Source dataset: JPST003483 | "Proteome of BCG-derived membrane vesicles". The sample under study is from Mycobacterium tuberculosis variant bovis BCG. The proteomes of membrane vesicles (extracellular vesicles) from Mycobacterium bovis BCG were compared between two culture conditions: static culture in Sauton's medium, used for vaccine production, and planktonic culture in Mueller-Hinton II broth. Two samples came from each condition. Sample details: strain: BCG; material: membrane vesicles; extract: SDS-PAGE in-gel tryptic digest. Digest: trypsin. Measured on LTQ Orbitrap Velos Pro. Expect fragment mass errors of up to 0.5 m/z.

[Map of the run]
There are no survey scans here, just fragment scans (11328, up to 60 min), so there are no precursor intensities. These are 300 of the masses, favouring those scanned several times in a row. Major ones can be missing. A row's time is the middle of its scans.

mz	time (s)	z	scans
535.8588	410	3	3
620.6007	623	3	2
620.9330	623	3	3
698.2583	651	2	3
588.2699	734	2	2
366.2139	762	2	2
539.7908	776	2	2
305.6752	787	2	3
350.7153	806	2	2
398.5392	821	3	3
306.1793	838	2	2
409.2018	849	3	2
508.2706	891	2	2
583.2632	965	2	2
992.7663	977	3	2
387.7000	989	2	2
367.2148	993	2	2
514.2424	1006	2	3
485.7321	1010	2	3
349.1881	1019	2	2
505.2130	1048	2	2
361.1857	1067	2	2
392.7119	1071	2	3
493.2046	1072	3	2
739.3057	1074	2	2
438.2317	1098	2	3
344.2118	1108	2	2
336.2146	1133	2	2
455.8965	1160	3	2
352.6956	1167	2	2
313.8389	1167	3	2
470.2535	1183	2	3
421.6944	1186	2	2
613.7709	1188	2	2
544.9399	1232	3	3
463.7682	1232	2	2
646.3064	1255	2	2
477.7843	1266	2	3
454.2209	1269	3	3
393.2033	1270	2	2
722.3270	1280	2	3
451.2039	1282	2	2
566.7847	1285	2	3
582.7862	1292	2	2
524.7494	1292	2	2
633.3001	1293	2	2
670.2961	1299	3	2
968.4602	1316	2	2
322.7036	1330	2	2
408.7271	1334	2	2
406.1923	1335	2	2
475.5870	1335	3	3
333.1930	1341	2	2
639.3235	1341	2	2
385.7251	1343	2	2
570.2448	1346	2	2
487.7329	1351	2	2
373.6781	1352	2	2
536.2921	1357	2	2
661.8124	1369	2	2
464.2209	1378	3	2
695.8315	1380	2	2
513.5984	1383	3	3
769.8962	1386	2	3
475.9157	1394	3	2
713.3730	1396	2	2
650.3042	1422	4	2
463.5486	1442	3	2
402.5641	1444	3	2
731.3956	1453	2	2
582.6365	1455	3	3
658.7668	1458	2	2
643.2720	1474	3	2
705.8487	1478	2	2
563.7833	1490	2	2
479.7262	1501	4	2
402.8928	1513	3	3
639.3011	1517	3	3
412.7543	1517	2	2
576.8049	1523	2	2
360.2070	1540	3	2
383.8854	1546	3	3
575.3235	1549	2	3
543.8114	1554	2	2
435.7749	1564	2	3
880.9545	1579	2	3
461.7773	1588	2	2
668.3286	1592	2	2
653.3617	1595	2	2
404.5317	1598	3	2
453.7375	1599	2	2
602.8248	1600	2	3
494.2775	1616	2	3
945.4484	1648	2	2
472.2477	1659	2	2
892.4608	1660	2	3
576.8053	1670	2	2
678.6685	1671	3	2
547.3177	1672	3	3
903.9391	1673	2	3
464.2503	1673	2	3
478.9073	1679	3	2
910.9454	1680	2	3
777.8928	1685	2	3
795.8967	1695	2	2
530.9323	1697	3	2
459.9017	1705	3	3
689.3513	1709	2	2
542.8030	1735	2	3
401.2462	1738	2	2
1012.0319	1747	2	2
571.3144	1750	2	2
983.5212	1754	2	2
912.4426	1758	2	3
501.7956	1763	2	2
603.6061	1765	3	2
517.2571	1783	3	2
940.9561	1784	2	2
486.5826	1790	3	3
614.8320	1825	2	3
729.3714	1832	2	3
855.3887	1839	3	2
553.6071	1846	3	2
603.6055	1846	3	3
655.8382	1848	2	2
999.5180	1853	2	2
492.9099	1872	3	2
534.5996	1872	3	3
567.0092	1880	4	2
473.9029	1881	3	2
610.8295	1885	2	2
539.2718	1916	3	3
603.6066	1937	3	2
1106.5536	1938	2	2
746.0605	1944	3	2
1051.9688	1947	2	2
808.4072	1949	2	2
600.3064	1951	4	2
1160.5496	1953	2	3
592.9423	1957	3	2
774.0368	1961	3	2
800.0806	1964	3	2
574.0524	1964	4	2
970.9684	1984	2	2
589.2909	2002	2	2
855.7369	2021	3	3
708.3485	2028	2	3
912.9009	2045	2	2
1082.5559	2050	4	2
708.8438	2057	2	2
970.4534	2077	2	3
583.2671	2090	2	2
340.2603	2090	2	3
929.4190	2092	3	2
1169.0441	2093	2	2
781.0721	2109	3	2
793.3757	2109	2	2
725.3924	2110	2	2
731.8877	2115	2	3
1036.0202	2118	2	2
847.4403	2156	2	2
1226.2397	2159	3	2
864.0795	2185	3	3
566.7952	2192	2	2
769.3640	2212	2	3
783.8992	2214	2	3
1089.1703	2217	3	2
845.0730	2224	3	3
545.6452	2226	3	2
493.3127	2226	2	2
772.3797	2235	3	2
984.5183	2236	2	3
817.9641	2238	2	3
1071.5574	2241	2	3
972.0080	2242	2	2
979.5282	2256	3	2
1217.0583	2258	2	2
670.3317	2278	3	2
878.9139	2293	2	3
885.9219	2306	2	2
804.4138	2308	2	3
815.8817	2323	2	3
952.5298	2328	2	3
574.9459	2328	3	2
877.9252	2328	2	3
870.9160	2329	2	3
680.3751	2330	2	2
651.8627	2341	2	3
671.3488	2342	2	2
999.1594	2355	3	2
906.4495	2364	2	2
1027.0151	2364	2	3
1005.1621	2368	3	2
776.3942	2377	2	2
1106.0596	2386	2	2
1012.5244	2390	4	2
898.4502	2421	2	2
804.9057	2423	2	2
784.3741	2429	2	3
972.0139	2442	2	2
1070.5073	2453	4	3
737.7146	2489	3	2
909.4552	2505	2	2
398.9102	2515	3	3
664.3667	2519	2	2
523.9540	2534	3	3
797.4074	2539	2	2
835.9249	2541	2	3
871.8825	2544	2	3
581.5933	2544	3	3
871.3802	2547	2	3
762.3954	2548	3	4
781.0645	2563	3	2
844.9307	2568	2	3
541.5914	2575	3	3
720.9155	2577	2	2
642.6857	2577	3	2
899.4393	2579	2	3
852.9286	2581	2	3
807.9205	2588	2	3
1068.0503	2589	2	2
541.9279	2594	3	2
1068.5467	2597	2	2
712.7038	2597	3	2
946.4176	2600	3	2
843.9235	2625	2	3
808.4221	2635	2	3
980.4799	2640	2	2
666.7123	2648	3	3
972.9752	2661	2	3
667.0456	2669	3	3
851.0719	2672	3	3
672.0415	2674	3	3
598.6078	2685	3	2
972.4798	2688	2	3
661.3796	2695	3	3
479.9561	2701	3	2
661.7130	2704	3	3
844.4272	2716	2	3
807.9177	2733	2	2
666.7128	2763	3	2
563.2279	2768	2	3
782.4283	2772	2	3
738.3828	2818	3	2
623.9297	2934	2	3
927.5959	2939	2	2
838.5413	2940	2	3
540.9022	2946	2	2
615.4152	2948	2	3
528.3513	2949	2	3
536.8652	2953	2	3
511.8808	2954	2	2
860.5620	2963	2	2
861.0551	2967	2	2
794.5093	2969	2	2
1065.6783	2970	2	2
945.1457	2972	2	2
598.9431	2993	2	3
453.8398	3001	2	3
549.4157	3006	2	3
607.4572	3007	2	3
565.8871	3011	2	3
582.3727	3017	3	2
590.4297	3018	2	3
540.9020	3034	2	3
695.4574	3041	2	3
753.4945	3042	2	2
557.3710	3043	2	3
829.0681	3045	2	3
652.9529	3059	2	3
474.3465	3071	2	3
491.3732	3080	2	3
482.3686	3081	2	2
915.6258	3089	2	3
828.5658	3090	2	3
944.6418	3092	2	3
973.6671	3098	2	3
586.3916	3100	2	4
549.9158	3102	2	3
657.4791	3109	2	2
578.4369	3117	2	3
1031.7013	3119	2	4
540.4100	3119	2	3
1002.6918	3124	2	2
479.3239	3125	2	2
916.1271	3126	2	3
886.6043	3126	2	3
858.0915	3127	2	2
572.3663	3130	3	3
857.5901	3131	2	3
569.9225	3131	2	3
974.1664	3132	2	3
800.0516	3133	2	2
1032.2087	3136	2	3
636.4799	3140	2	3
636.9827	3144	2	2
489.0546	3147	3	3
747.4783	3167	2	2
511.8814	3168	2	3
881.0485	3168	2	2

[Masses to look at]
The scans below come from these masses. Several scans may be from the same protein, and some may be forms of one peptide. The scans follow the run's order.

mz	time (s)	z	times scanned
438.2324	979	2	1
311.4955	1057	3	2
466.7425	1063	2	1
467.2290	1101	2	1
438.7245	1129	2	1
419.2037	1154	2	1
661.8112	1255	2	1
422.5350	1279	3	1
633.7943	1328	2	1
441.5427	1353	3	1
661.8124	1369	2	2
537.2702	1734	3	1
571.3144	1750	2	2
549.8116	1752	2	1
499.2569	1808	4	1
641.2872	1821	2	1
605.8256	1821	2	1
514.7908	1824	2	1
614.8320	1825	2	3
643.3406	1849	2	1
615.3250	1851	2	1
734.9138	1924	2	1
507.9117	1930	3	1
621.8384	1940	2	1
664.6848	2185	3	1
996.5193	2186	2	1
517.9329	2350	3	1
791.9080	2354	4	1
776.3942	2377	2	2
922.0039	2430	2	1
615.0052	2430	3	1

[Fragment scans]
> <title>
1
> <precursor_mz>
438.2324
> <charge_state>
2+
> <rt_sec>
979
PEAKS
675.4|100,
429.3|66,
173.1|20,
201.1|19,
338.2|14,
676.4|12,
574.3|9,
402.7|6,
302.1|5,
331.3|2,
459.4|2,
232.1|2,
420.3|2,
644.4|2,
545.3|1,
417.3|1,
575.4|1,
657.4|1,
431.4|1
Fragment annotation: 173.1 a2; 201.1 b2; 232.1 y2; 302.1 b3; 331.3 y3; 338.2 y6²⁺; 429.3 precursor-H2O²⁺; 545.3 b5; 574.3 y5; 575.4 y5 13C; 644.4 b6; 675.4 y6; 676.4 y6 13C
Peptide: TVTDQVGR
Confidence: 99%
Protein: Bacterioferritin BfrB (bfrB, P9WNE5)

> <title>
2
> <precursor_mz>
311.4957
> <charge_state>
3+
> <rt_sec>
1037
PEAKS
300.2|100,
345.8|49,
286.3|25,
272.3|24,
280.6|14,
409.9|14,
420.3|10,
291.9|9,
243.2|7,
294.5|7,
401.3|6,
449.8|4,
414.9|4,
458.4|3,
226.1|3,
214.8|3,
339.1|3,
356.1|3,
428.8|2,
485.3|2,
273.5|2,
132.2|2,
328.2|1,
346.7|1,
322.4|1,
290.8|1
Fragment annotation: 226.1 b2-NH3; 243.2 b2; 272.3 y2 or y4²⁺; 345.8 y5²⁺; 409.9 y6²⁺
Peptide: NQFDRPR
Confidence: 98%
Protein: Bacterioferritin BfrB (bfrB, P9WNE5)

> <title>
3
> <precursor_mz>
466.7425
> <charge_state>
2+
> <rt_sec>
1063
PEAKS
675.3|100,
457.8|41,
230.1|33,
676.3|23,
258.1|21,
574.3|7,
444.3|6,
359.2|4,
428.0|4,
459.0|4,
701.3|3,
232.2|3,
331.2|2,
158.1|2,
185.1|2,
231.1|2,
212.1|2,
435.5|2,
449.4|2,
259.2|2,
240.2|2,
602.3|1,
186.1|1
Compared with scan 1, the neutral mass is about 57.02 Da heavier. The peaks in common include that scan's y2 and y6. Moved by the same mass: scan 1's b2 to 258.1, b3 to 359.2, b5 to 602.3, b6 to 701.3.
Fragment annotation: 158.1 y1-NH3; 230.1 a2; 232.2 y2; 258.1 b2; 359.2 b3; 457.8 precursor-H2O²⁺; 602.3 b5; 675.3 y6; 676.3 y6 13C; 701.3 b6
Peptide: (+57.02)-TVTDQVGR
Confidence: 70%
Other possibilities: none of these (confidence 30%)
Protein: Bacterioferritin BfrB (bfrB, P9WNE5), if the peptide is right

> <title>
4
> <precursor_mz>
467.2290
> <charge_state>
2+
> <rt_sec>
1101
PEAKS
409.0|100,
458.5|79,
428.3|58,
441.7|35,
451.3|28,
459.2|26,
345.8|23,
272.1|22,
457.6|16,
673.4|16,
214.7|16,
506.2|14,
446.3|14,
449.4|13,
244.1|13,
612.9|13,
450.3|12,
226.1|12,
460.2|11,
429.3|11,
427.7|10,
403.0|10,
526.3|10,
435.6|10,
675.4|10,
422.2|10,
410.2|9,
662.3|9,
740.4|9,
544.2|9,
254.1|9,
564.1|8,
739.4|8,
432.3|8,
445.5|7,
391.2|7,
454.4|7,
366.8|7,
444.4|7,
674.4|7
Fragment annotation: 226.1 b2-H2O; 244.1 b2; 254.1 y2-H2O; 272.1 y2; 345.8 y5²⁺; 391.2 b3; 428.3 y3; 429.3 y3 13C; 458.5 precursor-H2O²⁺; 506.2 b4; 526.3 y4-NH3; 662.3 b5; 673.4 y5-NH3; 674.4 y5-NH3 13C
Peptide: NQ(+0.98)FDRPR
Confidence: 80%
Other possibilities: N(+0.98)QFDRPR (confidence 20%)
The peaks do not settle the modification site.
Protein: Bacterioferritin BfrB (bfrB, P9WNE5)

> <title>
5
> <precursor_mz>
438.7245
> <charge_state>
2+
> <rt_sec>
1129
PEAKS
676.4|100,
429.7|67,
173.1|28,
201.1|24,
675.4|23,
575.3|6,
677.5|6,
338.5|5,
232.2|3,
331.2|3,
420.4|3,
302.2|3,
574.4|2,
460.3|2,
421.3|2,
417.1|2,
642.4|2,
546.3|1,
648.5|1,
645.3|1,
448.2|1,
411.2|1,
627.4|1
Compared with scan 1, this peptide measures about 0.98 Da heavier. Recurring here: scan 1's b2, b3, y2 and y3.
Fragment annotation: 173.1 a2; 201.1 b2; 232.2 y2; 302.2 b3; 331.2 y3; 429.7 precursor-H2O²⁺; 546.3 b5; 575.3 y5; 645.3 b6; 676.4 y6; 677.5 y6 13C
Peptide: TVTDQ(+0.98)VGR
Confidence: 99%
Protein: Bacterioferritin BfrB (bfrB, P9WNE5)

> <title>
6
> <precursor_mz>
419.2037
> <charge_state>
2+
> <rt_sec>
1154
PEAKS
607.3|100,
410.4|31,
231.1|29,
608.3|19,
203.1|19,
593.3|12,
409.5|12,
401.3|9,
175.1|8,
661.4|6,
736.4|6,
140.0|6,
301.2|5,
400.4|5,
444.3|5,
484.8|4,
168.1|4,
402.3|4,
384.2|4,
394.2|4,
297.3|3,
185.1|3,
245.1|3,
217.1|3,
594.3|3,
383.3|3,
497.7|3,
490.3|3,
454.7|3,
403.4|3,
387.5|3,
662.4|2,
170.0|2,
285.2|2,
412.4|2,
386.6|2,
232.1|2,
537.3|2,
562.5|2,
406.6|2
Fragment annotation: 203.1 a2; 231.1 b2; 301.2 y3; 394.2 b3; 410.4 precursor-H2O²⁺; 444.3 y4; 537.3 b4; 594.3 b5; 607.3 y5; 608.3 y5 13C; 736.4 y6
Peptide: TEYE(+14.02)GPK
Confidence: 90%
Protein: Bacterioferritin BfrB (bfrB, P9WNE5)

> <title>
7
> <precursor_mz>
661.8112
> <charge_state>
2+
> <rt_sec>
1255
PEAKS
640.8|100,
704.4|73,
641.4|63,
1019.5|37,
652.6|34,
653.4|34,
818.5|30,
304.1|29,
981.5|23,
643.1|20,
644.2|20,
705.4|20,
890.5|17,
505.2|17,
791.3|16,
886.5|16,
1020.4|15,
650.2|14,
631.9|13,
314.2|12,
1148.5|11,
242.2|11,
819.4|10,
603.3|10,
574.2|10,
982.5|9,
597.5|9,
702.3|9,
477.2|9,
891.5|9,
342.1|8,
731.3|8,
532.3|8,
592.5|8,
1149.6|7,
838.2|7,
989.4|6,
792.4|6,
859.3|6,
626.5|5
Fragment annotation: 304.1 y2; 314.2 a2; 342.1 b2; 477.2 a3; 505.2 b3; 532.3 y4; 574.2 b4-H2O; 603.3 y5; 652.6 precursor-H2O²⁺; 702.3 b5-H2O; 731.3 y6; 791.3 b6; 792.4 b6 13C; 818.5 y7; 819.4 y7 13C; 890.5 b7; 891.5 b7 13C; 981.5 y8; 982.5 y8 13C; 1019.5 b8; 1020.4 b8 13C; 1148.5 b9; 1149.6 b9 13C
Peptide: (+57.02)-HFYSQAVEER
Confidence: 45%
Other possibilities: H(+57.02)FYSQAVEER (confidence 25%); none of these (confidence 30%)
The peaks do not settle the modification site.
Protein: Bacterioferritin BfrB (bfrB, P9WNE5), if the peptide is right

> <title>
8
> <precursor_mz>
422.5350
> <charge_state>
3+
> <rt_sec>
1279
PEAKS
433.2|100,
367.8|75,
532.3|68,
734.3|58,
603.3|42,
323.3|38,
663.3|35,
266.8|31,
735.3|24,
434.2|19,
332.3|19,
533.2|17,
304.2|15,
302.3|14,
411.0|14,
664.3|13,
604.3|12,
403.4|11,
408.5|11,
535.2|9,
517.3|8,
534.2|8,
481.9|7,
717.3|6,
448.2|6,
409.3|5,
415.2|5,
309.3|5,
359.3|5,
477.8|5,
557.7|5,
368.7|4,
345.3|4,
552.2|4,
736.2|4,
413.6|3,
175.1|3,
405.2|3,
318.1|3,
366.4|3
Fragment annotation: 175.1 y1; 266.8 y4²⁺; 302.3 y5²⁺; 304.2 y2; 323.3 b5-H2O²⁺; 332.3 b5²⁺; 366.4 y6²⁺; 367.8 b6²⁺; 415.2 y3-H2O; 433.2 y3; 434.2 y3 13C; 448.2 b3; 481.9 b8²⁺; 517.3 b4-H2O; 532.3 y4; 533.2 y4 13C; 535.2 b4; 603.3 y5; 604.3 y5 13C; 663.3 b5; 664.3 b5 13C; 717.3 b6-NH3; 734.3 b6; 735.3 b6 13C
Peptide: HFYSQAVEER
Confidence: 99%
Protein: Bacterioferritin BfrB (bfrB, P9WNE5)

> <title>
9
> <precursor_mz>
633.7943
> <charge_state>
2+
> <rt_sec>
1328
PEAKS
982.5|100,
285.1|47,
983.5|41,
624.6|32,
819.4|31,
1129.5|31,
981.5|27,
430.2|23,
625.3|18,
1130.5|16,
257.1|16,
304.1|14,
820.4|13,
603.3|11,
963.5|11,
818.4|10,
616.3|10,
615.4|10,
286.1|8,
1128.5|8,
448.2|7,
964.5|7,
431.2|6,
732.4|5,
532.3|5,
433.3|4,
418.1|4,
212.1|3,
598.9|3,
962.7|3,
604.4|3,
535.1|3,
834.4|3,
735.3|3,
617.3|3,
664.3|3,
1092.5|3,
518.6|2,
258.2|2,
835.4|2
Relative to scan 8, the neutral mass is about 0.99 Da heavier. Recurring here: scan 8's b3, b4, y2, y3, y4 and y5.
Fragment annotation: 257.1 a2; 285.1 b2; 304.1 y2; 430.2 b3-H2O; 431.2 b3-H2O 13C; 433.3 y3; 448.2 b3; 532.3 y4; 535.1 b4; 603.3 y5; 604.4 y5 13C; 624.6 precursor-H2O²⁺; 664.3 b5; 732.4 y6; 735.3 b6; 819.4 y7; 820.4 y7 13C; 834.4 b7; 963.5 b8; 982.5 y8; 983.5 y8 13C; 1092.5 b9; 1129.5 y9; 1130.5 y9 13C
Peptide: HFYSQ(+0.98)AVEER
Confidence: 99%
Protein: Bacterioferritin BfrB (bfrB, P9WNE5)

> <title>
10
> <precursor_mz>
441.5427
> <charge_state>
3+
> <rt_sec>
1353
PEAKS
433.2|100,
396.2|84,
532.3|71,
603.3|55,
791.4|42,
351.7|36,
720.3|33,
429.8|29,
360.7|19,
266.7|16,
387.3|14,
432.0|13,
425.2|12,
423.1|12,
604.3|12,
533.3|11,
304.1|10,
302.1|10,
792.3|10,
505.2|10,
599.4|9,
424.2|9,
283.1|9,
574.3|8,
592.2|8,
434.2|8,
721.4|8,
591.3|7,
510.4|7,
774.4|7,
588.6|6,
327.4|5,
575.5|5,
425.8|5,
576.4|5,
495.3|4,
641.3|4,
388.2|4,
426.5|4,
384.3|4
Fragment annotation: 266.7 y4²⁺; 302.1 y5²⁺; 304.1 y2; 351.7 b5-H2O²⁺; 360.7 b5²⁺; 387.3 b6-H2O²⁺; 396.2 b6²⁺; 433.2 y3; 434.2 y3 13C; 505.2 b3; 510.4 b8²⁺; 532.3 y4; 533.3 y4 13C; 574.3 b4-H2O; 592.2 b4; 603.3 y5; 604.3 y5 13C; 720.3 b5; 721.4 b5 13C; 791.4 b6; 792.3 b6 13C
Peptide: H(+57.02)FYSQAVEER
Confidence: 45%
Other possibilities: (+57.02)-HFYSQAVEER (confidence 25%); none of these (confidence 30%)
The peaks do not settle the modification site.
Protein: Bacterioferritin BfrB (bfrB, P9WNE5), if the peptide is right

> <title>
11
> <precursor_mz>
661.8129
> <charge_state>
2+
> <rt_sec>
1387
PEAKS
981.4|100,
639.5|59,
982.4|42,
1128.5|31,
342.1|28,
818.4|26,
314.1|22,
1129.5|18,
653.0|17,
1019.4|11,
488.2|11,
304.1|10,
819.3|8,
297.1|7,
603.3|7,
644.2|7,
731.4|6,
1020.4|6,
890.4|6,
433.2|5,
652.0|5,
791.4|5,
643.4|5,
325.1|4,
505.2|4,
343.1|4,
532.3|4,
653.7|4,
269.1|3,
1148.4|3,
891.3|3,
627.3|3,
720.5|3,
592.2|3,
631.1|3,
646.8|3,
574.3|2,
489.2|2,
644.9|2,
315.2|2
Compared with scan 8, this peptide measures about 57.03 Da heavier. Recurring here: scan 8's y2, y3, y4 and y5. Shifted by that mass: that scan's b3 to 505.2, b4 to 592.2, b6 to 791.4.
Fragment annotation: 304.1 y2; 314.1 a2; 325.1 b2-NH3; 342.1 b2; 433.2 y3; 488.2 b3-NH3; 489.2 b3-NH3 13C; 505.2 b3; 532.3 y4; 574.3 b4-H2O; 592.2 b4; 603.3 y5; 653.0 precursor-H2O²⁺; 731.4 y6; 791.4 b6; 818.4 y7; 819.3 y7 13C; 890.4 b7; 891.3 b7 13C; 981.4 y8; 982.4 y8 13C; 1019.4 b8; 1020.4 b8 13C; 1128.5 y9; 1129.5 y9 13C; 1148.4 b9
Peptide: H(+57.02)FYSQAVEER
Confidence: 60%
Other possibilities: (+57.02)-HFYSQAVEER (confidence 30%)
The peaks do not settle the modification site.
Protein: Bacterioferritin BfrB (bfrB, P9WNE5)

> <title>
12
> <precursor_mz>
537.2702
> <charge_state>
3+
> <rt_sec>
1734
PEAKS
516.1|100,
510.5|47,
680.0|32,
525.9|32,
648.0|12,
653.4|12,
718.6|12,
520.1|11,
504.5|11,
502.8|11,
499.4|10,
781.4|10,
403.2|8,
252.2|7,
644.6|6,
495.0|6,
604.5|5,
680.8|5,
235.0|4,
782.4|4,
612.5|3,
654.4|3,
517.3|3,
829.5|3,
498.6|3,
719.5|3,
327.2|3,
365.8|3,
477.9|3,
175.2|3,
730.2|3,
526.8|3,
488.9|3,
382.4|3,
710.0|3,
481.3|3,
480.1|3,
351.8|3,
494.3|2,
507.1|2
Fragment annotation: 175.2 y1; 252.2 b2; 327.2 y5²⁺; 403.2 y3; 499.4 y12³⁺ or y4-NH3; 516.1 y4; 517.3 y4 13C; 604.5 b10²⁺; 653.4 y5; 654.4 y5 13C; 680.0 y11²⁺; 718.6 b12²⁺; 730.2 b6; 781.4 y6; 782.4 y6 13C; 829.5 b7
Peptide: NHAM(+15.99)M(+15.99)LVQHLLDR
Confidence: 99%
Protein: Bacterioferritin BfrB (bfrB, P9WNE5)

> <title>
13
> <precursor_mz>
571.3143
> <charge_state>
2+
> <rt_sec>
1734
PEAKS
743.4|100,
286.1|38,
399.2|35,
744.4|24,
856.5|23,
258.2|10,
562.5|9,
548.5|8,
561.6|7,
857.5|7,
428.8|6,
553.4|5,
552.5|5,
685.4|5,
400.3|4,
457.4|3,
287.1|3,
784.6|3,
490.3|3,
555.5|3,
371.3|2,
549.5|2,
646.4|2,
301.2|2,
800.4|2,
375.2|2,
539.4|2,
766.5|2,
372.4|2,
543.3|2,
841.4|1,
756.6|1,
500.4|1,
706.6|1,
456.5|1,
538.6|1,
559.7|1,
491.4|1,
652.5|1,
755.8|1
Fragment annotation: 258.2 a2; 286.1 b2; 371.3 a3; 375.2 y3; 399.2 b3; 400.3 b3 13C; 428.8 y8²⁺; 490.3 y4; 553.4 b5; 562.5 precursor-H2O²⁺; 646.4 y6; 743.4 y7; 744.4 y7 13C; 856.5 y8; 857.5 y8 13C
Peptide: (+57.02)-VEIPGVDTVR
Confidence: 70%
Other possibilities: VE(+57.02)IPGVDTVR (confidence 5%); none of these (confidence 25%)
The peaks do not settle the modification site.
Protein: Bacterioferritin BfrB (bfrB, P9WNE5), if the peptide is right

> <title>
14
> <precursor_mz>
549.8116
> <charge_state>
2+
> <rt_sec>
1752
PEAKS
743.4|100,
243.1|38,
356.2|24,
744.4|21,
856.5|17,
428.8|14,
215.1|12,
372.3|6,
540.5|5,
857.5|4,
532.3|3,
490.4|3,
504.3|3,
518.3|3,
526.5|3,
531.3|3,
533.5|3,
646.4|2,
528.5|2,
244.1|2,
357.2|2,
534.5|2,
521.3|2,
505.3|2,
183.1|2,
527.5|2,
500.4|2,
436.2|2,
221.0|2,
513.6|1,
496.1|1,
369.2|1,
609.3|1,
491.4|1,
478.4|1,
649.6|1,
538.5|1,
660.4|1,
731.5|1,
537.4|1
Fragment annotation: 215.1 a2; 243.1 b2; 356.2 b3; 372.3 y7²⁺; 428.8 y8²⁺; 490.4 y4; 491.4 y4 13C; 609.3 b6; 646.4 y6; 743.4 y7; 744.4 y7 13C; 856.5 y8; 857.5 y8 13C
Peptide: VE(+14.02)IPGVDTVR
Confidence: 90%
Protein: Bacterioferritin BfrB (bfrB, P9WNE5)

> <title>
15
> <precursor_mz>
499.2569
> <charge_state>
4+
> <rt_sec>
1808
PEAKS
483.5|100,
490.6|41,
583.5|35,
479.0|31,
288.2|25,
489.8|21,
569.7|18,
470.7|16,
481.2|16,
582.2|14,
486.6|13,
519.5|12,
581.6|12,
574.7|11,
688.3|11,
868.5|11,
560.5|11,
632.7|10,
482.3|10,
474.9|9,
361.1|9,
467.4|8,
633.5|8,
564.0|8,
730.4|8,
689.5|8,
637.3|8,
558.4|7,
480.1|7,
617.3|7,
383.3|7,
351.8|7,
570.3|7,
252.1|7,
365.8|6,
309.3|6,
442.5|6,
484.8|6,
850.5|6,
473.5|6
Relative to scan 12, the neutral mass is about 384.21 Da heavier. The peaks in common include that scan's b2 and b6. Moved by the same mass, divided by the ion's charge: that scan's y5²⁺ to 519.5 (y8²⁺ here).
Fragment annotation: 252.1 b2; 288.2 y2; 309.3 b5²⁺; 479.0 b8²⁺; 519.5 y8²⁺; 583.5 y9²⁺; 617.3 b5; 632.7 y10²⁺; 730.4 b6
Peptide: NHAM(+15.99)M(+15.99)LVQHLLDRDLR
Confidence: 99%
Protein: Bacterioferritin BfrB (bfrB, P9WNE5)

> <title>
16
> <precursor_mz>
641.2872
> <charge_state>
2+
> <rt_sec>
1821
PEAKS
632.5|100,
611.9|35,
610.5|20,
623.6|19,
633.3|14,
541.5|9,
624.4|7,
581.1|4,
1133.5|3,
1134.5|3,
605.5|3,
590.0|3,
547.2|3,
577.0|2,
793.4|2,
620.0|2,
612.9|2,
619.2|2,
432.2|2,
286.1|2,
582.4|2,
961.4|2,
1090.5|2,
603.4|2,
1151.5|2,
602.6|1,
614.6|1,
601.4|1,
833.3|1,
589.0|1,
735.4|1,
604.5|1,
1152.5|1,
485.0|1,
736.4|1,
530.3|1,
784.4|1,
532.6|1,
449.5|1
Fragment annotation: none
Peptide: no peptide assigned

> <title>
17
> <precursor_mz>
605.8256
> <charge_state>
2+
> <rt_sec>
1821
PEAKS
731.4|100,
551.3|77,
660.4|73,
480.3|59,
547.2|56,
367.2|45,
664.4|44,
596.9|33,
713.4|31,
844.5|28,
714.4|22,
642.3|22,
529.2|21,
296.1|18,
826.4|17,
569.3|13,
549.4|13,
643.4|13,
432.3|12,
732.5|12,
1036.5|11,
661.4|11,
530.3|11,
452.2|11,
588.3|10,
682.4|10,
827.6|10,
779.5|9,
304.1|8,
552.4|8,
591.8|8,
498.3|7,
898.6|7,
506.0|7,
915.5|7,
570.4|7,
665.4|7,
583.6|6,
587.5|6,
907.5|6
Fragment annotation: none
Peptide: not identified

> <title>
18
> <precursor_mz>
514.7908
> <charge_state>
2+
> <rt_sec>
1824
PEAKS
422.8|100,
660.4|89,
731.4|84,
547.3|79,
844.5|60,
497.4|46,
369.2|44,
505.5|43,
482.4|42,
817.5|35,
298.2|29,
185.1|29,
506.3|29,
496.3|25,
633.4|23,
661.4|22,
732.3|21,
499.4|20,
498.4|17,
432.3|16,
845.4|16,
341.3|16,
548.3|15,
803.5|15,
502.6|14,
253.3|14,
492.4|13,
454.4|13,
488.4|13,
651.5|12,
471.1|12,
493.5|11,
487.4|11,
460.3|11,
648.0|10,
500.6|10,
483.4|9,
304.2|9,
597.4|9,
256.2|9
Fragment annotation: 185.1 b2; 298.2 b3; 304.2 y2; 369.2 b4; 422.8 y7²⁺; 432.3 y3; 482.4 b5; 483.4 b5 13C; 505.5 precursor-H2O²⁺; 547.3 y4; 548.3 y4 13C; 597.4 b6; 660.4 y5; 661.4 y5 13C; 731.4 y6; 732.3 y6 13C; 844.5 y7; 845.4 y7 13C
Peptide: LALALDQER
Confidence: 99%
Protein: Bacterioferritin BfrB (bfrB, P9WNE5)

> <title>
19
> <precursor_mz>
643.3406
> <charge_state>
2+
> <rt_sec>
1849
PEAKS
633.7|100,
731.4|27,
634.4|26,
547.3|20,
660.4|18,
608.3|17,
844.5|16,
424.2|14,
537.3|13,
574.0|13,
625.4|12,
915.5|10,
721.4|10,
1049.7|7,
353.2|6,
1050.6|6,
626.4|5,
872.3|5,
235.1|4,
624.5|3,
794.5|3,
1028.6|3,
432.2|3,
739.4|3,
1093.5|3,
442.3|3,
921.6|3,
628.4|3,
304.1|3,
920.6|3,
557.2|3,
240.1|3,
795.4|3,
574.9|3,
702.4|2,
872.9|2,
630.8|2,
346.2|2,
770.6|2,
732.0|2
Fragment annotation: 240.1 b2-H2O; 304.1 y2; 353.2 b3-H2O; 424.2 b4-H2O; 432.2 y3; 442.3 b4; 537.3 b5-H2O; 547.3 y4; 608.3 b6-H2O; 626.4 b6; 660.4 y5; 721.4 b7-H2O; 731.4 y6; 739.4 b7; 844.5 y7; 915.5 y8; 1028.6 y9; 1093.5 b10-H2O
Peptide: E(+57.02)ALALALDQER
Confidence: 45%
Other possibilities: (+57.02)-EALALALDQER (confidence 20%); none of these (confidence 35%)
The peaks do not settle the modification site.
Protein: Bacterioferritin BfrB (bfrB, P9WNE5), if the peptide is right

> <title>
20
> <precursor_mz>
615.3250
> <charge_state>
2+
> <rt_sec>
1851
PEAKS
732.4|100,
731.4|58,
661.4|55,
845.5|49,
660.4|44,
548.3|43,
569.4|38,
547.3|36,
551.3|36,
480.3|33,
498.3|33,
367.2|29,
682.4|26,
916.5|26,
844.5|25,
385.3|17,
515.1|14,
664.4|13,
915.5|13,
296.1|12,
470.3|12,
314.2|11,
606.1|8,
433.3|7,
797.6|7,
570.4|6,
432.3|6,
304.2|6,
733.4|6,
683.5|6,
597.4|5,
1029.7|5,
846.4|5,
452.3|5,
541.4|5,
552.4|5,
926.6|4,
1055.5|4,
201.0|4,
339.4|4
Fragment annotation: 201.0 b2; 296.1 b3-H2O; 304.2 y2; 314.2 b3; 367.2 b4-H2O; 385.3 b4; 433.3 y3; 470.3 a5; 480.3 b5-H2O; 498.3 b5; 541.4 a6; 548.3 y4; 569.4 b6; 570.4 b6 13C; 661.4 y5; 664.4 b7-H2O; 682.4 b7; 683.5 b7 13C; 732.4 y6; 733.4 y6 13C; 797.6 b8; 845.5 y7; 846.4 y7 13C; 916.5 y8; 926.6 b9; 1029.7 y9; 1055.5 b10
Peptide: EALALALDQ(+0.98)ER
Confidence: 95%
Protein: Bacterioferritin BfrB (bfrB, P9WNE5)

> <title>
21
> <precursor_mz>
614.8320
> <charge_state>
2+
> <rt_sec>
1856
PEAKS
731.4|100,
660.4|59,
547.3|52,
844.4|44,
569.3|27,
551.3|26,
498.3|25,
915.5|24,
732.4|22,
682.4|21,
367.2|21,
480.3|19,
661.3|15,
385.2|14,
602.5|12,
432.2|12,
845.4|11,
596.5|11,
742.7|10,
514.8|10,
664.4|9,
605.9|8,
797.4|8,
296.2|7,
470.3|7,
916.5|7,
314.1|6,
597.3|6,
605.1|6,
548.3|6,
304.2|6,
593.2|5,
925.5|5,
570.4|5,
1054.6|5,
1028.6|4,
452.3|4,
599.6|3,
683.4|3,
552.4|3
Compared with scan 20, the neutral mass is about 0.99 Da lighter. Shared peaks include that scan's b3, b4, b5, b6, b7, b8 and y2.
Fragment annotation: 296.2 b3-H2O; 304.2 y2; 314.1 b3; 367.2 b4-H2O; 385.2 b4; 432.2 y3; 470.3 a5; 480.3 b5-H2O; 498.3 b5; 514.8 y9²⁺; 547.3 y4; 548.3 y4 13C; 551.3 b6-H2O; 552.4 b6-H2O 13C; 569.3 b6; 570.4 b6 13C; 605.9 precursor-H2O²⁺; 660.4 y5; 661.3 y5 13C; 664.4 b7-H2O; 682.4 b7; 683.4 b7 13C; 731.4 y6; 732.4 y6 13C; 797.4 b8; 844.4 y7; 845.4 y7 13C; 915.5 y8; 916.5 y8 13C; 925.5 b9; 1028.6 y9; 1054.6 b10
Peptide: EALALALDQER
Confidence: 99%
Protein: Bacterioferritin BfrB (bfrB, P9WNE5)

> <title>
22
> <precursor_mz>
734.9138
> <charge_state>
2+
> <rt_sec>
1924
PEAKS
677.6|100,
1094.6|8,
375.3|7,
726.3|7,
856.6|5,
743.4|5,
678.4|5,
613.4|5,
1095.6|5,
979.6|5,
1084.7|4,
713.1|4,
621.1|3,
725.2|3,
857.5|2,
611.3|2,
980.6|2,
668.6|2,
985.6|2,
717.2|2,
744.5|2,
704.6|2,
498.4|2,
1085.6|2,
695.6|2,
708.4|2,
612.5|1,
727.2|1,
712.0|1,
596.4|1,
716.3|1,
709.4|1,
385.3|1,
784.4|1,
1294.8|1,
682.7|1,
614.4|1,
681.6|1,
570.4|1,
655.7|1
Against scan 14, this peptide measures about 370.20 Da heavier. The peaks in common include that scan's y7 and y8. Shifted by that mass: that scan's b2 to 613.4 (b5 here), b6 to 979.6 (b9 here).
Fragment annotation: 375.3 y3; 385.3 b3; 596.4 b5-NH3; 613.4 b5; 614.4 b5 13C; 621.1 y11²⁺; 668.6 y12-H2O²⁺; 677.6 y12²⁺; 708.4 b6-H2O; 743.4 y7; 744.5 y7 13C; 856.6 y8; 857.5 y8 13C; 979.6 b9; 980.6 b9 13C; 985.6 y9; 1084.7 y10; 1085.6 y10 13C; 1094.6 b10; 1095.6 b10 13C; 1294.8 b12
Peptide: DLRVEIPGVDTVR
Confidence: 99%
Protein: Bacterioferritin BfrB (bfrB, P9WNE5)

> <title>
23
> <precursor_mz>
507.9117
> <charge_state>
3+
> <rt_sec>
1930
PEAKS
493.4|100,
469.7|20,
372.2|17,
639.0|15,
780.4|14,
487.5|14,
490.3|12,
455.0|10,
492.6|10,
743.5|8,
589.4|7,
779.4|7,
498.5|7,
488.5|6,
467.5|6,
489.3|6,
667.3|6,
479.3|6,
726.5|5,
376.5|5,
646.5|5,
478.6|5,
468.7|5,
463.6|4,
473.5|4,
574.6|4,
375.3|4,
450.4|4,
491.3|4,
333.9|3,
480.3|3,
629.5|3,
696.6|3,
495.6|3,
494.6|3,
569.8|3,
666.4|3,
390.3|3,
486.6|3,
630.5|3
Compared with scan 22, this peptide measures about 52.90 Da heavier. Recurring here: scan 22's y3 and y7. Moved by the same mass: scan 22's b5 to 666.4.
Fragment annotation: 372.2 y7²⁺; 375.3 y3; 490.3 y4; 491.3 y4 13C; 493.4 y9²⁺; 589.4 y5; 646.5 y6; 666.4 b5; 743.5 y7; 779.4 b6
Peptide: DLRVEIPGVDTVR with an iron(III) ion in place of three protons (+52.911 Da); the site is not settled
Confidence: 90%
Protein: Bacterioferritin BfrB (bfrB, P9WNE5)

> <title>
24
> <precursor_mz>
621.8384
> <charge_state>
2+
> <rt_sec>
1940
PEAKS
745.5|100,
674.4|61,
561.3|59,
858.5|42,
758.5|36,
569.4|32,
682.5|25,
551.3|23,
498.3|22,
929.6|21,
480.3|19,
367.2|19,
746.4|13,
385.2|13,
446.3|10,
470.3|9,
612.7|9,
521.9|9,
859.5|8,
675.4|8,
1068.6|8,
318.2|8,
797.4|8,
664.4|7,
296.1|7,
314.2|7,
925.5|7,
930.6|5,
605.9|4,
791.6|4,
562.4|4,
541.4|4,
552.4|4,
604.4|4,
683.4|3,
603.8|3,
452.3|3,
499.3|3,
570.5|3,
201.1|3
Compared with scan 21, this peptide measures about 14.01 Da heavier. The peaks in common include that scan's b3, b4, b5, b6, b7, b8 and b9. Shifted by that mass: scan 21's b10 to 1068.6, y2 to 318.2, y3 to 446.3, y4 to 561.3, y5 to 674.4.
Fragment annotation: 201.1 b2; 296.1 b3-H2O; 314.2 b3; 318.2 y2; 367.2 b4-H2O; 385.2 b4; 446.3 y3; 470.3 a5; 480.3 b5-H2O; 498.3 b5; 499.3 b5 13C; 521.9 y9²⁺; 541.4 a6; 551.3 b6-H2O; 552.4 b6-H2O 13C; 561.3 y4; 562.4 y4 13C; 569.4 b6; 570.5 b6 13C; 612.7 precursor-H2O²⁺; 664.4 b7-H2O; 674.4 y5; 675.4 y5 13C; 682.5 b7; 683.4 b7 13C; 745.5 y6; 746.4 y6 13C; 797.4 b8; 858.5 y7; 859.5 y7 13C; 925.5 b9; 929.6 y8; 930.6 y8 13C; 1068.6 b10
Peptide: EALALALDQE(+14.02)R
Confidence: 90%
Protein: Bacterioferritin BfrB (bfrB, P9WNE5)

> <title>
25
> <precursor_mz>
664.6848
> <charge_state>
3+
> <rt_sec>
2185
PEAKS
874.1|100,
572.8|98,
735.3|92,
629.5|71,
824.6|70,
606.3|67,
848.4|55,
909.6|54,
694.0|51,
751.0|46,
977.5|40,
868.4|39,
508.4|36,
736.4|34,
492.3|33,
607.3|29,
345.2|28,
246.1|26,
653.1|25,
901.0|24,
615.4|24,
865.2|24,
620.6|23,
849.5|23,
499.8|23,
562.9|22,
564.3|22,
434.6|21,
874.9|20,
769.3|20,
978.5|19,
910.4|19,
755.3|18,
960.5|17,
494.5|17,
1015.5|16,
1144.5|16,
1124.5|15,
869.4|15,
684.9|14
Fragment annotation: 246.1 y2; 345.2 y3; 434.6 b9²⁺; 492.3 y4; 508.4 b10²⁺; 562.9 y9²⁺; 572.8 b11²⁺; 606.3 y5; 607.3 y5 13C; 629.5 b12²⁺; 684.9 b13-H2O²⁺; 694.0 b13²⁺; 735.3 y6; 736.4 y6 13C; 751.0 b14²⁺; 755.3 b8; 824.6 b15²⁺; 848.4 y7; 849.5 y7 13C; 868.4 b9; 869.4 b9 13C; 874.1 b16²⁺; 909.6 b17²⁺; 960.5 y8-NH3; 977.5 y8; 978.5 y8 13C; 1015.5 b10; 1124.5 y9; 1144.5 b11
Peptide: VADRAGANLFELENFVAR
Confidence: 99%
Protein: Bacterioferritin BfrB (bfrB, P9WNE5)

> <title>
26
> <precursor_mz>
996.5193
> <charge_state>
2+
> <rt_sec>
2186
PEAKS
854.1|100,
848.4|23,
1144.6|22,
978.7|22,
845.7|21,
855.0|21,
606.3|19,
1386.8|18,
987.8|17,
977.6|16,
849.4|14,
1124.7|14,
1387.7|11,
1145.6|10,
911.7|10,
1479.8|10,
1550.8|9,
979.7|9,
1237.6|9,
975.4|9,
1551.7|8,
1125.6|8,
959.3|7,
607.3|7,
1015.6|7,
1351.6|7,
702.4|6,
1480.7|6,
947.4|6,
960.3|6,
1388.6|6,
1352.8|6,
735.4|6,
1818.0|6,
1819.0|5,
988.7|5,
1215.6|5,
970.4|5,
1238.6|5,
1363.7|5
The same neutral mass as scan 25, in a different charge state and at about the same time. The peaks in common include that scan's b10, b11, y5, y6, y7, y8 and y9.
Fragment annotation: 606.3 y5; 607.3 y5 13C; 735.4 y6; 848.4 y7; 849.4 y7 13C; 854.1 y15²⁺; 911.7 y16²⁺; 977.6 y8; 987.8 precursor-H2O²⁺; 1015.6 b10; 1124.7 y9; 1125.6 y9 13C; 1144.6 b11; 1145.6 b11 13C; 1237.6 y10; 1238.6 y10 13C; 1351.6 y11; 1352.8 y11 13C; 1386.8 b13; 1387.7 b13 13C; 1479.8 y13; 1480.7 y13 13C; 1550.8 y14; 1551.7 y14 13C; 1818.0 b17; 1819.0 b17 13C
Peptide: VADRAGANLFELENFVAR
Confidence: 99%
Protein: Bacterioferritin BfrB (bfrB, P9WNE5)

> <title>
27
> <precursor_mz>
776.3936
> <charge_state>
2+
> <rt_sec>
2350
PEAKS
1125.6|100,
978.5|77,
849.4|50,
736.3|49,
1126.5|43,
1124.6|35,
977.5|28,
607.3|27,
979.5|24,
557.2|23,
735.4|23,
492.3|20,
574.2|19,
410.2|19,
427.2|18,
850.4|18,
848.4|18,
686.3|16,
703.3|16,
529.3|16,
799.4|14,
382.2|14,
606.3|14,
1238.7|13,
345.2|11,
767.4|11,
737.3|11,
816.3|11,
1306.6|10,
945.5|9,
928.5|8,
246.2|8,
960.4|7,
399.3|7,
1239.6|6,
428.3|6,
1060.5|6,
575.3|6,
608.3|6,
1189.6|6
Against scan 25, this peptide measures about 440.26 Da lighter. Recurring here: that scan's y2, y3 and y4.
Fragment annotation: 246.2 y2; 345.2 y3; 399.3 a5; 410.2 b5-NH3; 427.2 b5; 428.3 b5 13C; 492.3 y4; 557.2 b6-NH3; 574.2 b6; 575.3 b6 13C; 607.3 y5; 608.3 y5 13C; 686.3 b7-NH3; 703.3 b7; 736.3 y6; 737.3 y6 13C; 767.4 precursor-H2O²⁺; 799.4 b8-NH3; 816.3 b8; 849.4 y7; 850.4 y7 13C; 945.5 b9; 960.4 y8-H2O; 978.5 y8; 979.5 y8 13C; 1060.5 b10; 1125.6 y9; 1126.5 y9 13C; 1189.6 b11-H2O; 1238.7 y10; 1239.6 y10 13C; 1306.6 b12
Peptide: AGANLFELEN(+0.98)FVAR
Confidence: 99%
Protein: Bacterioferritin BfrB (bfrB, P9WNE5)

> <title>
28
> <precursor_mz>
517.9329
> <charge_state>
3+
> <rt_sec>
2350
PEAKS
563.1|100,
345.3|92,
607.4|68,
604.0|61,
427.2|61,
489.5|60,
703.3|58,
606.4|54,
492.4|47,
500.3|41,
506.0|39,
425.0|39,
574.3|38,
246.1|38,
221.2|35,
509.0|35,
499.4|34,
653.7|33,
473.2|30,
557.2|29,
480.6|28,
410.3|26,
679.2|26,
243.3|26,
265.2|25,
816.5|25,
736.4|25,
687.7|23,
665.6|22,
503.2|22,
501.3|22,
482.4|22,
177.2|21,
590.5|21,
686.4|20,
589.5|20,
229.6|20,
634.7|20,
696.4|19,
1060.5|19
The same neutral mass as scan 27, at another charge and at about the same time. Recurring here: scan 27's b7, b8, b10, y2, y3, y4, y5 and y6.
Fragment annotation: 246.1 y2; 345.3 y3; 410.3 b5-NH3; 427.2 b5; 473.2 b9²⁺; 492.4 y4; 557.2 b6-NH3; 563.1 y9²⁺; 574.3 b6; 607.4 y5; 653.7 b12²⁺; 703.3 b7; 736.4 y6; 816.5 b8; 1060.5 b10
Peptide: AGANLFELEN(+0.98)FVAR
Confidence: 99%
Protein: Bacterioferritin BfrB (bfrB, P9WNE5)

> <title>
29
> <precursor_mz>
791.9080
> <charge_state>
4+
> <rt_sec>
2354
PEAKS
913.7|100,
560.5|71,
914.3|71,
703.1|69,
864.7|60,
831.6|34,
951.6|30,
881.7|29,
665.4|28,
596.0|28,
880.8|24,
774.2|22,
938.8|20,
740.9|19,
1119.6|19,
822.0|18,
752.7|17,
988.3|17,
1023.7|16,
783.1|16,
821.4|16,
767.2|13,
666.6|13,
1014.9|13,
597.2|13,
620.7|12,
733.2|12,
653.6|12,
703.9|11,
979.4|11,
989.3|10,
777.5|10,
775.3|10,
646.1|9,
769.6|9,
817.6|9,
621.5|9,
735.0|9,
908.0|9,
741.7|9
Fragment annotation: 560.5 y13²⁺; 596.0 y14²⁺; 665.4 y7; 666.6 y7 13C; 703.1 y16²⁺; 752.7 y17²⁺; 767.2 b14²⁺; 831.6 b15²⁺; 864.7 y26³⁺; 913.7 y27³⁺; 938.8 b17²⁺; 951.6 y11; 988.3 b18²⁺; 1023.7 b19²⁺; 1119.6 y13
Peptide: AGANLFELENFVAREVDVAPAASGAPHAAGGR
Confidence: 99%
Protein: Bacterioferritin BfrB (bfrB, P9WNE5)

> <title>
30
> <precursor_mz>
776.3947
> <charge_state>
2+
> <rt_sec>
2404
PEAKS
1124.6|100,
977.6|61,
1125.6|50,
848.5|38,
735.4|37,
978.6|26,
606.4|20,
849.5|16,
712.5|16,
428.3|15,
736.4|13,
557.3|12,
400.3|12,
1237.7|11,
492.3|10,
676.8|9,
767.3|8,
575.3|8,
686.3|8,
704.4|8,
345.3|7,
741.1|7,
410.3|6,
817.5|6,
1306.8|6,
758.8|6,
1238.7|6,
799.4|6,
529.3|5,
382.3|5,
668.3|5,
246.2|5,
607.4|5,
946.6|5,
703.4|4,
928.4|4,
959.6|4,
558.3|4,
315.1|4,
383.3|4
Same neutral mass as scan 28, in a different charge state. A modification may sit on another residue here, which would move the fragments between the two sites. The peaks in common include that scan's y2, y3 and y4.
Fragment annotation: 246.2 y2; 315.1 b4; 345.3 y3; 400.3 a5; 410.3 b5-H2O; 428.3 b5; 492.3 y4; 557.3 b6-H2O; 575.3 b6; 606.4 y5; 607.4 y5 13C; 676.8 y11²⁺; 686.3 b7-H2O; 703.4 y12-H2O²⁺; 704.4 b7; 712.5 y12²⁺; 735.4 y6; 736.4 y6 13C; 741.1 y13²⁺; 767.3 precursor-H2O²⁺; 799.4 b8-H2O; 817.5 b8; 848.5 y7; 849.5 y7 13C; 928.4 b9-H2O; 946.6 b9; 959.6 y8-H2O; 977.6 y8; 978.6 y8 13C; 1124.6 y9; 1125.6 y9 13C; 1237.7 y10; 1238.7 y10 13C; 1306.8 b12
Peptide: AGAN(+0.98)LFELENFVAR
Confidence: 95%
Protein: Bacterioferritin BfrB (bfrB, P9WNE5)

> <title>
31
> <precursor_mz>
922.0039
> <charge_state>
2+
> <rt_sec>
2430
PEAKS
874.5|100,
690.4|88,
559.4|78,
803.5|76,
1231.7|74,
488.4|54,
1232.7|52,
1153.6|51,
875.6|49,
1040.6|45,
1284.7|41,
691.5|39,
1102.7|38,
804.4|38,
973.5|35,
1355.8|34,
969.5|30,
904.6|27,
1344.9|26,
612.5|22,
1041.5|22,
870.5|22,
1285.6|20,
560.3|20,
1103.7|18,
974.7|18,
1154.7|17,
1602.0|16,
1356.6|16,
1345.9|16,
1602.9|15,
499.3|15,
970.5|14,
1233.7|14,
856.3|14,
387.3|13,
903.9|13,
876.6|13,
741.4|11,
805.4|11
Fragment annotation: 387.3 y3; 488.4 y4; 499.3 b4; 559.4 y5; 560.3 y5 13C; 612.5 b5; 690.4 y6; 691.5 y6 13C; 741.4 b6; 803.5 y7; 804.4 y7 13C; 870.5 b7; 874.5 y8; 875.6 y8 13C; 969.5 b8; 970.5 b8 13C; 973.5 y9; 974.7 y9 13C; 1040.6 b9; 1041.5 b9 13C; 1102.7 y10; 1103.7 y10 13C; 1153.6 b10; 1154.7 b10 13C; 1231.7 y11; 1232.7 y11 13C; 1284.7 b11; 1285.6 b11 13C; 1344.9 y12; 1345.9 y12 13C; 1355.8 b12; 1356.6 b12 13C; 1602.0 y14; 1602.9 y14 13C
Peptide: LQEQIEEVALMATLVR
Confidence: 99%
Protein: Bacterioferritin BfrB (bfrB, P9WNE5)

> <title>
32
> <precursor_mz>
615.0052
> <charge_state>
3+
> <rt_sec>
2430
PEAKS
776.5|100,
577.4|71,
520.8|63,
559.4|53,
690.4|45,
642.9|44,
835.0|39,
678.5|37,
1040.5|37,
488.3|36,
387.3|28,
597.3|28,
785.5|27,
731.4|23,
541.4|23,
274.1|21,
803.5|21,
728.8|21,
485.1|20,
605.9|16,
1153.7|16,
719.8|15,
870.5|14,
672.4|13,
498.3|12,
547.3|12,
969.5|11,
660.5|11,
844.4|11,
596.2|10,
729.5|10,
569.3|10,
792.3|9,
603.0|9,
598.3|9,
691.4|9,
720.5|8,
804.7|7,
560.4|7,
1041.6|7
Same neutral mass as scan 31, at another charge and at about the same time. Recurring here: scan 31's b8, b9, b10, y3, y4, y5, y6 and y7.
Fragment annotation: 274.1 y2; 387.3 y3; 485.1 b8²⁺; 488.3 y4; 520.8 b9²⁺; 541.4 y5-H2O; 559.4 y5; 560.4 y5 13C; 577.4 b10²⁺; 642.9 b11²⁺; 672.4 y6-H2O; 678.5 b12²⁺; 690.4 y6; 691.4 y6 13C; 719.8 b13-H2O²⁺; 728.8 b13²⁺; 776.5 b14-H2O²⁺; 785.5 b14²⁺ or y7-H2O; 803.5 y7; 804.7 y7 13C; 835.0 b15²⁺; 870.5 b7; 969.5 b8; 1040.5 b9; 1041.6 b9 13C; 1153.7 b10
Peptide: LQEQIEEVALMATLVR
Confidence: 99%
Protein: Bacterioferritin BfrB (bfrB, P9WNE5)

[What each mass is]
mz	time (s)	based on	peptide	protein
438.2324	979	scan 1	TVTDQVGR	bfrB
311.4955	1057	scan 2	NQFDRPR	bfrB
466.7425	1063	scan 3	(+57.02)-TVTDQVGR (uncertain)	bfrB, if the peptide is right
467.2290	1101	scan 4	NQ(+0.98)FDRPR (site uncertain)	bfrB
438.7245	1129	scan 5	TVTDQ(+0.98)VGR	bfrB
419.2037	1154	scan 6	TEYE(+14.02)GPK	bfrB
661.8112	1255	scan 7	(+57.02)-HFYSQAVEER (only a guess)	bfrB, if the peptide is right
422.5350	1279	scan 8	HFYSQAVEER	bfrB
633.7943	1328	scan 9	HFYSQ(+0.98)AVEER	bfrB
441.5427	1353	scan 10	H(+57.02)FYSQAVEER (only a guess)	bfrB, if the peptide is right
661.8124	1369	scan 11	H(+57.02)FYSQAVEER (site uncertain)	bfrB
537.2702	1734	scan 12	NHAM(+15.99)M(+15.99)LVQHLLDR	bfrB
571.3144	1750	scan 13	(+57.02)-VEIPGVDTVR (uncertain)	bfrB, if the peptide is right
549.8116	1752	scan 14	VE(+14.02)IPGVDTVR	bfrB
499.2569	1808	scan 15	NHAM(+15.99)M(+15.99)LVQHLLDRDLR	bfrB
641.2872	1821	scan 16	no label	-
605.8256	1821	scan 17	no label	-
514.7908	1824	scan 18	LALALDQER	bfrB
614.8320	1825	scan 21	EALALALDQER	bfrB
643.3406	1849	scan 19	E(+57.02)ALALALDQER (only a guess)	bfrB, if the peptide is right
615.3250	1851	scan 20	EALALALDQ(+0.98)ER	bfrB
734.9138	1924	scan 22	DLRVEIPGVDTVR	bfrB
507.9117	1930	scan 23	DLRVEIPGVDTVR plus an iron(III) ion in place of three protons (+52.911 Da), site not determined	bfrB
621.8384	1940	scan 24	EALALALDQE(+14.02)R	bfrB
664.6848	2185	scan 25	VADRAGANLFELENFVAR	bfrB
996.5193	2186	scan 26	VADRAGANLFELENFVAR	bfrB
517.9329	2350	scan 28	AGANLFELEN(+0.98)FVAR	bfrB
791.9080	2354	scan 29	AGANLFELENFVAREVDVAPAASGAPHAAGGR	bfrB
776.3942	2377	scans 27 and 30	AGANLFELEN(+0.98)FVAR	bfrB
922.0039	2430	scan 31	LQEQIEEVALMATLVR	bfrB
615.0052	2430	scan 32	LQEQIEEVALMATLVR	bfrB

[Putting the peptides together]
- Scans 1, 2, 4, 5, 6, 8, 9, 11, 12, 14, 15, 18, 20, 21, 22, 23, 24, 25, 26, 27, 28, 29, 30, 31 and 32: 14 peptides of Bacterioferritin BfrB (bfrB, P9WNE5). These scans cover residues 2-8, 47-108 and 129-180 of its 181 residues. Scans 3, 7, 10, 13 and 19 may belong here too.